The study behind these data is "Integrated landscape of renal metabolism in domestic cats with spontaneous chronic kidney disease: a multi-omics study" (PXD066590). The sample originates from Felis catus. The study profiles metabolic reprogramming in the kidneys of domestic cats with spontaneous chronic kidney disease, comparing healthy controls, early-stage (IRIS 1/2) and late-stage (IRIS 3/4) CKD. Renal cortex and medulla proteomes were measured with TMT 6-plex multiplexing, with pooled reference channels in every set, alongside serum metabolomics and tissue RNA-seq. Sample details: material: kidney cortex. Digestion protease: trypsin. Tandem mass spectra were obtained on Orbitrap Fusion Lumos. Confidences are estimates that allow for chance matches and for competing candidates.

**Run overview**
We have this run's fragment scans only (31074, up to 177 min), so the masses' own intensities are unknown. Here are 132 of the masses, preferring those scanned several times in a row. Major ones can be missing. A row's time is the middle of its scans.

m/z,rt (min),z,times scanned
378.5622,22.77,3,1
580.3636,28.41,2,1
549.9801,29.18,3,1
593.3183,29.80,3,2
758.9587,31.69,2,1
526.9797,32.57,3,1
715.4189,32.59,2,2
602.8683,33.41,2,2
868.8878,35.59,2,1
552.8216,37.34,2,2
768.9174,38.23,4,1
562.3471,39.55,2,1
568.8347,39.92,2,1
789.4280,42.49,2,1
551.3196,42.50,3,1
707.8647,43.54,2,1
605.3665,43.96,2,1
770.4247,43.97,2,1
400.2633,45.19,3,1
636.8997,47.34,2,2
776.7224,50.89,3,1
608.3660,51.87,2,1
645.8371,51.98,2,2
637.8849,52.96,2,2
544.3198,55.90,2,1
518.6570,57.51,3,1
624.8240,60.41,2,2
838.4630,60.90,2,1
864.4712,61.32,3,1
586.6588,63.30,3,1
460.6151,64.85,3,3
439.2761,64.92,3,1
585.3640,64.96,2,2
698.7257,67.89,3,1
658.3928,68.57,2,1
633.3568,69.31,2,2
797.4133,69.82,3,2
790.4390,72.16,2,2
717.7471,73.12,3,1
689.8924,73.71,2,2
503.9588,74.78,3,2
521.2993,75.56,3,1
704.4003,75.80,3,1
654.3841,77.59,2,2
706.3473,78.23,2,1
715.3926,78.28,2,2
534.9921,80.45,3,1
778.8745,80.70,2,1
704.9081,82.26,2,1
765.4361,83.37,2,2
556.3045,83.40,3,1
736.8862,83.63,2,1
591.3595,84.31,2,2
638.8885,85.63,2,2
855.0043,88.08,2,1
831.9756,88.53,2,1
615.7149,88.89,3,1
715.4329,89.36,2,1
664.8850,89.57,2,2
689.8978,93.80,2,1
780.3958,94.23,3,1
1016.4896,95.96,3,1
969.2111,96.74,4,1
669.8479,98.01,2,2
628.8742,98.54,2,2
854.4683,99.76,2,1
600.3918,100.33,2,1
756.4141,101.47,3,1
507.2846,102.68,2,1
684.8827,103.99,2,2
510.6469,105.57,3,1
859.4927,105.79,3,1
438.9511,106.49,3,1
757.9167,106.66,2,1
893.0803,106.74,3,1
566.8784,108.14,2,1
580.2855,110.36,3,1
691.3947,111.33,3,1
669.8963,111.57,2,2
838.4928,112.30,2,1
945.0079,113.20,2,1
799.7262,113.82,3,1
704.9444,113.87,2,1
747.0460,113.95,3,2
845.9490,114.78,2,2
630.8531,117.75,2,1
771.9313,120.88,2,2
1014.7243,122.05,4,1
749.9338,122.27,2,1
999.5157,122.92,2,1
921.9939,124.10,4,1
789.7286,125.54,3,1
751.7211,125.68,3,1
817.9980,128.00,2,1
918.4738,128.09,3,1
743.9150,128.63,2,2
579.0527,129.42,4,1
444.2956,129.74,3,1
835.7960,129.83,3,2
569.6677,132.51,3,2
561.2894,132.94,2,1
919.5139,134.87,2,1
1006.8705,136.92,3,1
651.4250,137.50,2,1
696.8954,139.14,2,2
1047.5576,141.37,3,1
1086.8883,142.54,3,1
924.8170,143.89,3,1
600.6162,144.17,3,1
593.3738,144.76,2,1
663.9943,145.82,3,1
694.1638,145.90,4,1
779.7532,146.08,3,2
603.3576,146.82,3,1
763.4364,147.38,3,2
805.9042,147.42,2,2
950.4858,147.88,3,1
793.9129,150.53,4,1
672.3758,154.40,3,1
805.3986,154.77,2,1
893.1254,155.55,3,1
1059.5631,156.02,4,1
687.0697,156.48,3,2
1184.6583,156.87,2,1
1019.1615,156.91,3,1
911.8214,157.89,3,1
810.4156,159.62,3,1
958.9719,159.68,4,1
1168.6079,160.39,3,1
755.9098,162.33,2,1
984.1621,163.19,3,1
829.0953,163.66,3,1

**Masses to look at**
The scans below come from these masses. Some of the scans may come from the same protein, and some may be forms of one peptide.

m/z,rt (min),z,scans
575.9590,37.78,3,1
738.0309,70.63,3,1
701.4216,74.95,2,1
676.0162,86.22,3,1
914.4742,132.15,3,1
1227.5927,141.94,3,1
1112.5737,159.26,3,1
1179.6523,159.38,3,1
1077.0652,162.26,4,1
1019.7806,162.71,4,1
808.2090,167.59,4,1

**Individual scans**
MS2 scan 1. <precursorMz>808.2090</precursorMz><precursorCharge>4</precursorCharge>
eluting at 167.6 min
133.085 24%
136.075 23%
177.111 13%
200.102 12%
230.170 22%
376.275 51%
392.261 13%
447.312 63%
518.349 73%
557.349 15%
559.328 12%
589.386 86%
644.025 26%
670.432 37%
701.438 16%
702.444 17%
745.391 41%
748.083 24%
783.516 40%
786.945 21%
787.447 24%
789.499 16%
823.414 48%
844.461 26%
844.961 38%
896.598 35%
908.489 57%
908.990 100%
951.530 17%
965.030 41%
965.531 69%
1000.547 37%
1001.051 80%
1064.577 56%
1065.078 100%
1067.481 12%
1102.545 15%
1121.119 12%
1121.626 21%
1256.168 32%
Plausible peptides:
- (tmt)-SLEADLEDLK(tmt)DQIAQLEASLAAAK(tmt) (secure)
Source protein: Lamin B1 (LMNB1, A0ABI7YMP2)
Peak identities: internal AQ = 200.102, cleaved tag = 230.170, y1 = 376.275, y2 = 447.312, y3 = 518.349, b3 = 559.328, y4 = 589.386, b5 = 745.391, b10++ = 786.945, b10++ isotope = 787.447, y6 = 789.499, b11++ = 844.461, b11++ isotope = 844.961, b12++ = 908.489, b12++ isotope = 908.990, b13++ = 965.030, b13++ isotope = 965.531, b14++ = 1000.547, b14++ isotope = 1001.051, b15++ = 1064.577, b15++ isotope = 1065.078, b8 = 1102.545, b16++ = 1121.119, b16++ isotope = 1121.626, b19-NH3++ = 1256.168

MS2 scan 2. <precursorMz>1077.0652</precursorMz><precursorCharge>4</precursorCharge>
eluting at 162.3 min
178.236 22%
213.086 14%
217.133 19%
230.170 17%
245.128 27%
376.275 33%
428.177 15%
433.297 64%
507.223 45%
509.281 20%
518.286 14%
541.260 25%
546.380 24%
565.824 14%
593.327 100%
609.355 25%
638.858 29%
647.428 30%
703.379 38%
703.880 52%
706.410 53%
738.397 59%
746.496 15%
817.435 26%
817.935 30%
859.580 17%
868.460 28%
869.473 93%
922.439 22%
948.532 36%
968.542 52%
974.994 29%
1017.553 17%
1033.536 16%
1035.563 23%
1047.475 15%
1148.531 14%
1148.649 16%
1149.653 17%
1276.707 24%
Plausible peptides:
- (tmt)-HLEEPLSLQELDTSSGVLLPFFDPDTNIVYLC(cam)GK(tmt) (probable)
Source protein: Coronin (CORO1A, A0ABI7ZW80)
Peak identities: internal DP = 213.086, internal PF-CO = 217.133, cleaved tag = 230.170, internal PF = 245.128, y1 = 376.275, internal PDTN = 428.177, y2 = 433.297, internal PFFD = 507.223, b7-H2O++ = 509.281, b7++ = 518.286, internal PDTNI = 541.260, b8-H2O++ = 565.824, y3 = 593.327, b3 = 609.355, b9++ = 638.858, b10++ = 703.379, b10++ isotope = 703.880, y4 = 706.410, b4 = 738.397, b12++ = 817.435, b12++ isotope = 817.935, y5 = 869.473, b6 = 948.532, y6 = 968.542, b16-NH3++ = 974.994, b7-H2O = 1017.553, b7 = 1035.563, b8 = 1148.649, b8 isotope = 1149.653, b9 = 1276.707

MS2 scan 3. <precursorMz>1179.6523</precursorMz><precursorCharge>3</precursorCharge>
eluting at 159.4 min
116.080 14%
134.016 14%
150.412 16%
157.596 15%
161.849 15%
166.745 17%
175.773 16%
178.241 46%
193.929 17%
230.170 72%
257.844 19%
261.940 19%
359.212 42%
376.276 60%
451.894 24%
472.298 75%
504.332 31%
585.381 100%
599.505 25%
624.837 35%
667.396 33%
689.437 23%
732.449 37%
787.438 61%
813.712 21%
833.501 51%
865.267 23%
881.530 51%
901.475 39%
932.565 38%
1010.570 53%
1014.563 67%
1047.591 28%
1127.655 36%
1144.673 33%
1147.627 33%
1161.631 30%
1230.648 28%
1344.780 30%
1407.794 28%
Plausible peptides:
- (tmt)-EILFTVDNSINQSIGGVILFHETLYQK(tmt) (secure)
Source protein: Fructose-bisphosphate aldolase (ALDOB, A0ABI7WN22)
Peak identities: cleaved tag = 230.170, b1 = 359.212, y1 = 376.276, b2 = 472.298, y2 = 504.332, b3 = 585.381, y3 = 667.396, b4 = 732.449, b5 = 833.501, y5 = 881.530, b6 = 932.565, y6 = 1010.570, b7 = 1047.591, y7 = 1147.627, b8 = 1161.631, b9-H2O = 1230.648, y9 = 1407.794

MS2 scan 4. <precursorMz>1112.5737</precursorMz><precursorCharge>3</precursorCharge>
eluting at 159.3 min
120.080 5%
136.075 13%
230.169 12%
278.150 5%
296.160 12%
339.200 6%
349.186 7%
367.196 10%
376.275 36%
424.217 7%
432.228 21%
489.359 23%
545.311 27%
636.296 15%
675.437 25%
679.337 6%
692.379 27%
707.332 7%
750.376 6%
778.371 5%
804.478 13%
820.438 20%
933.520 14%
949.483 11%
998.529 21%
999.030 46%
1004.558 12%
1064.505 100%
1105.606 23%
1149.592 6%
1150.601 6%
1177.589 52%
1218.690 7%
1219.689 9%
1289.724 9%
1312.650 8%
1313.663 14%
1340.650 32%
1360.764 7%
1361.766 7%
Plausible peptides:
- (tmt)-SDLFQEDLYPPTAGPDAALTAEEWLK(tmt) (secure)
Source protein: Coronin (CORO1A, A0ABI7ZW80)
Peak identities: F immonium = 120.080, Y immonium = 136.075, cleaved tag = 230.169, internal PPT-H2O = 278.150, internal PPT = 296.160, internal PPTA = 367.196, y1 = 376.275, internal PPTAG = 424.217, b2 = 432.228, y2 = 489.359, b3 = 545.311, y3 = 675.437, b4 = 692.379, y4 = 804.478, b5 = 820.438, y5 = 933.520, b6 = 949.483, y17++ = 998.529, y17++ isotope = 999.030, y6 = 1004.558, b7 = 1064.505, y7 = 1105.606, a8 = 1149.592, a8 isotope = 1150.601, b8 = 1177.589, y8 = 1218.690, y8 isotope = 1219.689, y9 = 1289.724, a9 = 1312.650, y22-H2O++ = 1313.663, b9 = 1340.650, y10 = 1360.764, y10 isotope = 1361.766

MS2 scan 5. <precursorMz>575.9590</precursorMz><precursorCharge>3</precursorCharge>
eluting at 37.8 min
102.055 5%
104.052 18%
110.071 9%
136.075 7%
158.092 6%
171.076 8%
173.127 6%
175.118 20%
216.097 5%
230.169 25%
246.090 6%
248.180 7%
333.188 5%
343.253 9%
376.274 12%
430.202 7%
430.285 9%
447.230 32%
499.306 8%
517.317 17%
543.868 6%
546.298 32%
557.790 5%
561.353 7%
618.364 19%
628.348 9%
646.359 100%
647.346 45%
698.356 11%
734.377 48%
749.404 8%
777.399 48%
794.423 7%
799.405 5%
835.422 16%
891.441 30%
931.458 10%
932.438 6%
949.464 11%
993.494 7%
Plausible peptides:
- (tmt)-LSSEMNTSTVNSAR (secure)
Source protein: Lamin B1 (LMNB1, A0ABI7YMP2)
Peak identities: E immonium = 102.055, M immonium = 104.052, y1-NH3 = 158.092, y1 = 175.118, internal NT = 216.097, cleaved tag = 230.169, internal MN = 246.090, y3 = 333.188, b1 = 343.253, y4-NH3 = 430.202, b2 = 430.285, y4 = 447.230, b3-H2O = 499.306, b3 = 517.317, y5 = 546.298, a4 = 618.364, b4-H2O = 628.348, b4 = 646.359, y6 = 647.346, y7 = 734.377, a5 = 749.404, b5 = 777.399, y8 = 835.422, b6 = 891.441, y9-H2O = 931.458, y9-NH3 = 932.438, y9 = 949.464

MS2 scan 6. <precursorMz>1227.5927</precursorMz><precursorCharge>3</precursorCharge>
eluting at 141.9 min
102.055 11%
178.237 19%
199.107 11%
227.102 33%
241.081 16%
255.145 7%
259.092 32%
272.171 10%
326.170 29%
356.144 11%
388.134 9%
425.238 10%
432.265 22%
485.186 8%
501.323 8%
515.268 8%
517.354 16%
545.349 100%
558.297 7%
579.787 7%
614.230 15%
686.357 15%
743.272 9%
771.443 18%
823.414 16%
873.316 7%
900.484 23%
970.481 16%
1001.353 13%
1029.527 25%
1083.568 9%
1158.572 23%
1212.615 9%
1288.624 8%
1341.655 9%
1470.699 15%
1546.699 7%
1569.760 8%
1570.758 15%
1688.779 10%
Plausible peptides:
- (tmt)-TTIPEEEEEEEAAPEVVVEEEIFHQQGTPR (secure)
Source protein: Lamin B1 (LMNB1, A0ABI7YMP2)
Peak identities: E immonium = 102.055, internal TP = 199.107, internal PE = 227.102, internal EE-H2O = 241.081, y2-NH3 = 255.145, internal EE = 259.092, y2 = 272.171, internal PEV = 326.170, internal PEE = 356.144, internal EEE = 388.134, internal PEVV = 425.238, b2 = 432.265, internal PEEE = 485.186, a3 = 517.354, b3 = 545.349, y5 = 558.297, internal PEEEE = 614.230, y6 = 686.357, internal PEEEEE = 743.272, b5 = 771.443, y7 = 823.414, b6 = 900.484, y8 = 970.481, b7 = 1029.527, y9 = 1083.568, b8 = 1158.572, y10 = 1212.615, y11 = 1341.655, y12 = 1470.699, y13 = 1569.760, y13 isotope = 1570.758

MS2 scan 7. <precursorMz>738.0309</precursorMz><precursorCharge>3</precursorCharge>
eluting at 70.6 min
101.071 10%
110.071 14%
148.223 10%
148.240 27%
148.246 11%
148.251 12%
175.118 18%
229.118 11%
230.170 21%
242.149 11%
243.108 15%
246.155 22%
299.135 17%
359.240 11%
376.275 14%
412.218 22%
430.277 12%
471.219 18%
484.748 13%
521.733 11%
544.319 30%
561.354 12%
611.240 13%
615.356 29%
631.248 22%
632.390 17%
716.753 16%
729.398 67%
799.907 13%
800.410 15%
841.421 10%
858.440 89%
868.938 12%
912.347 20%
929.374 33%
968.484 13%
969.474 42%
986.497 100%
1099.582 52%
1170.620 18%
Plausible peptides:
- IDNQC(cam)PSNLAIQENANALAR (secure)
Source protein: Fructose-bisphosphate aldolase (ALDOB, A0ABI7WN22)
Peak identities: Q immonium = 101.071, y1 = 175.118, b2 = 229.118, internal IQ = 242.149, internal NQ = 243.108, y2 = 246.155, internal PSN = 299.135, y3 = 359.240, internal PSNL = 412.218, y4 = 430.277, b4 = 471.219, y9-H2O++ = 484.748, y5 = 544.319, y6 = 615.356, b5 = 631.248, y7 = 729.398, y8-NH3 = 841.421, y8 = 858.440, b8-NH3 = 912.347, b8 = 929.374, y9-H2O = 968.484, y9-NH3 = 969.474, y9 = 986.497, y10 = 1099.582, y11 = 1170.620

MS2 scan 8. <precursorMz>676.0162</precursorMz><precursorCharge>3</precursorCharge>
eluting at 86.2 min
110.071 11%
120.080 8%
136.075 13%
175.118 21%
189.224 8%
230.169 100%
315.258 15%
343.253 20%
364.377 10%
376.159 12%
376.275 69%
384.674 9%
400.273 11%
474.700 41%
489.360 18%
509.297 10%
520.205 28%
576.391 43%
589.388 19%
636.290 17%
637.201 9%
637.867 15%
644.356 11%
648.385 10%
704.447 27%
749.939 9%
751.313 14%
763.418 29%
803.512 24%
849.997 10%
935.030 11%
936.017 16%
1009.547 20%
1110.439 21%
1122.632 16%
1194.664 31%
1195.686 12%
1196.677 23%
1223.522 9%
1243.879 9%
Plausible peptides:
- (tmt)-GDSM(ox)DQC(cam)ALVQSIK(tmt) (secure)
Source protein: Collagen type VI alpha 3 chain (COL6A3, A0ABI7X184)
Peak identities: cleaved tag = 230.169, y1 = 376.275, y2 = 489.360, y3 = 576.391, b4 = 636.290, y4 = 704.447, b5 = 751.313, y5 = 803.512, b8 = 1110.439, b9 = 1223.522

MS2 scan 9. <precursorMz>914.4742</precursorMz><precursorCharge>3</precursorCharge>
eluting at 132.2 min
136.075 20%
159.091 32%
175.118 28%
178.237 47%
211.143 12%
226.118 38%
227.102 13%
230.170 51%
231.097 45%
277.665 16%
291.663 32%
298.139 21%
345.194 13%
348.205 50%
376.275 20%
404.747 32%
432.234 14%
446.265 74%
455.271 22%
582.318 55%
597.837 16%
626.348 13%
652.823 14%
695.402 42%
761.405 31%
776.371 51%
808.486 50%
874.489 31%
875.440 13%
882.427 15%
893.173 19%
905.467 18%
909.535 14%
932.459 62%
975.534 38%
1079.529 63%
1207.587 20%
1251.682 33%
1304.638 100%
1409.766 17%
Plausible peptides:
- (tmt)-TNHLITVEGGWPQFGVGAEIC(cam)AR (secure)
Source protein: Pyruvate dehydrogenase E1 component subunit beta (PDHB, A0ABI7YSZ8)
Peak identities: W immonium = 159.091, y1 = 175.118, internal PQ = 226.118, cleaved tag = 230.170, b3++ = 291.663, b4++ = 348.205, b5++ = 404.747, b6-H2O++ = 446.265, b6++ = 455.271, b3 = 582.318, b9++ = 597.837, b10++ = 626.348, y12++ = 652.823, b4 = 695.402, y7 = 776.371, b5 = 808.486, y8 = 875.440, b6 = 909.535, y9 = 932.459, y10 = 1079.529, y11 = 1207.587, b10 = 1251.682, y12 = 1304.638

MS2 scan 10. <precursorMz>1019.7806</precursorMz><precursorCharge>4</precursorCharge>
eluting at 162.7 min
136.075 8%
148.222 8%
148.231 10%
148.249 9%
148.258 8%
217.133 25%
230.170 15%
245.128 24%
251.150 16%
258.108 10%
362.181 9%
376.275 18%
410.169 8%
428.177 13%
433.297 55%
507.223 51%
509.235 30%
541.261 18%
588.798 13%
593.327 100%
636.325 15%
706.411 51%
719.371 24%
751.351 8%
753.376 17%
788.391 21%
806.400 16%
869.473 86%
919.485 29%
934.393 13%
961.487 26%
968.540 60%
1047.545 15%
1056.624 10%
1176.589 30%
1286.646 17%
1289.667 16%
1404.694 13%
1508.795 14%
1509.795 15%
Compared with scan 2, the neutral mass is about 229.14 Da lighter. The peaks in common include scan 2's y1, y2, y3, y4, y5 and y6. Moved by the same mass, divided by the ion's charge: that scan's b9 to 1047.545, b10++ to 588.798.
Plausible peptides:
- HLEEPLSLQELDTSSGVLLPFFDPDTNIVYLC(cam)GK(tmt) (probable)
Source protein: Coronin (CORO1A, A0ABI7ZW80)
Peak identities: Y immonium = 136.075, internal PF-CO = 217.133, cleaved tag = 230.170, internal PF = 245.128, b2 = 251.150, internal QE = 258.108, b3-H2O = 362.181, y1 = 376.275, internal FFD = 410.169, internal PDTN = 428.177, y2 = 433.297, internal PFFD = 507.223, b4 = 509.235, internal PDTNI = 541.261, b10++ = 588.798, y3 = 593.327, y4 = 706.411, b6 = 719.371, b13++ = 753.376, b7-H2O = 788.391, b7 = 806.400, y5 = 869.473, b8 = 919.485, y6 = 968.540, b9 = 1047.545, b10 = 1176.589, b11 = 1289.667, b12 = 1404.694, y11 = 1508.795, y11 isotope = 1509.795

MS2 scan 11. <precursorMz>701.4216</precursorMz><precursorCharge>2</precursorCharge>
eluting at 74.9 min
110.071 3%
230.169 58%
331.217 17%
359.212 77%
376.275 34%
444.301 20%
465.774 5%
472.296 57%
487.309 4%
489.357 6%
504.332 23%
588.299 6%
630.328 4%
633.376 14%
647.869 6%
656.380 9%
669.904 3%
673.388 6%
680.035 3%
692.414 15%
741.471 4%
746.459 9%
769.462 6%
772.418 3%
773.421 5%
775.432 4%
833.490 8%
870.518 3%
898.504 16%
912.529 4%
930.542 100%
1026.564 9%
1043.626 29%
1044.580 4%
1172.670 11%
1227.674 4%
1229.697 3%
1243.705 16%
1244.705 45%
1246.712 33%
Plausible peptides:
- (tmt)-ELPSLEQK(tmt) (secure)
Source protein: Collagen type VI alpha 3 chain (COL6A3, A0ABI7X184)
Peak identities: cleaved tag = 230.169, a1 = 331.217, b1 = 359.212, y1 = 376.275, a2 = 444.301, y6++ = 465.774, b2 = 472.296, y2-NH3 = 487.309, y2 = 504.332, y3 = 633.376, b4 = 656.380, parent-H2O++ = 692.414, a5 = 741.471, y4 = 746.459, b5 = 769.462, y5 = 833.490, b6 = 898.504, y6-H2O = 912.529, y6 = 930.542, b7 = 1026.564, y7 = 1043.626

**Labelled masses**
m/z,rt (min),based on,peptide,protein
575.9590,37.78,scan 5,(tmt)-LSSEMNTSTVNSAR,LMNB1
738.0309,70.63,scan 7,IDNQC(cam)PSNLAIQENANALAR,ALDOB
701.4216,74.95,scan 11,(tmt)-ELPSLEQK(tmt),COL6A3
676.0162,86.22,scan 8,(tmt)-GDSM(ox)DQC(cam)ALVQSIK(tmt),COL6A3
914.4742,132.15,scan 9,(tmt)-TNHLITVEGGWPQFGVGAEIC(cam)AR,PDHB
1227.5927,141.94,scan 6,(tmt)-TTIPEEEEEEEAAPEVVVEEEIFHQQGTPR,LMNB1
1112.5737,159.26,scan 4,(tmt)-SDLFQEDLYPPTAGPDAALTAEEWLK(tmt),CORO1A
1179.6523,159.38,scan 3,(tmt)-EILFTVDNSINQSIGGVILFHETLYQK(tmt),ALDOB
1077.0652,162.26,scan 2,(tmt)-HLEEPLSLQELDTSSGVLLPFFDPDTNIVYLC(cam)GK(tmt),CORO1A
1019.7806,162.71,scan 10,HLEEPLSLQELDTSSGVLLPFFDPDTNIVYLC(cam)GK(tmt),CORO1A
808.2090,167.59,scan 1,(tmt)-SLEADLEDLK(tmt)DQIAQLEASLAAAK(tmt),LMNB1

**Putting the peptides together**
- Scans 1, 5 and 6: 3 peptides of Lamin B1 (LMNB1, A0ABI7YMP2). These scans cover residues 195-218, 314-327 and 585-614 of its 623 residues.
- Scans 2, 4 and 10: 2 peptides of Coronin (CORO1A, A0ABI7ZW80). These scans cover residues 267-300 and 369-394 of its 474 residues.
- Scans 3 and 7: 2 peptides of Fructose-bisphosphate aldolase (ALDOB, A0ABI7WN22). These scans cover residues 89-115 and 182-201 of its 392 residues.
- Scans 8 and 11: 2 peptides of Collagen type VI alpha 3 chain (COL6A3, A0ABI7X184). These scans cover residues 1190-1197 and 2165-2178 of its 2972 residues.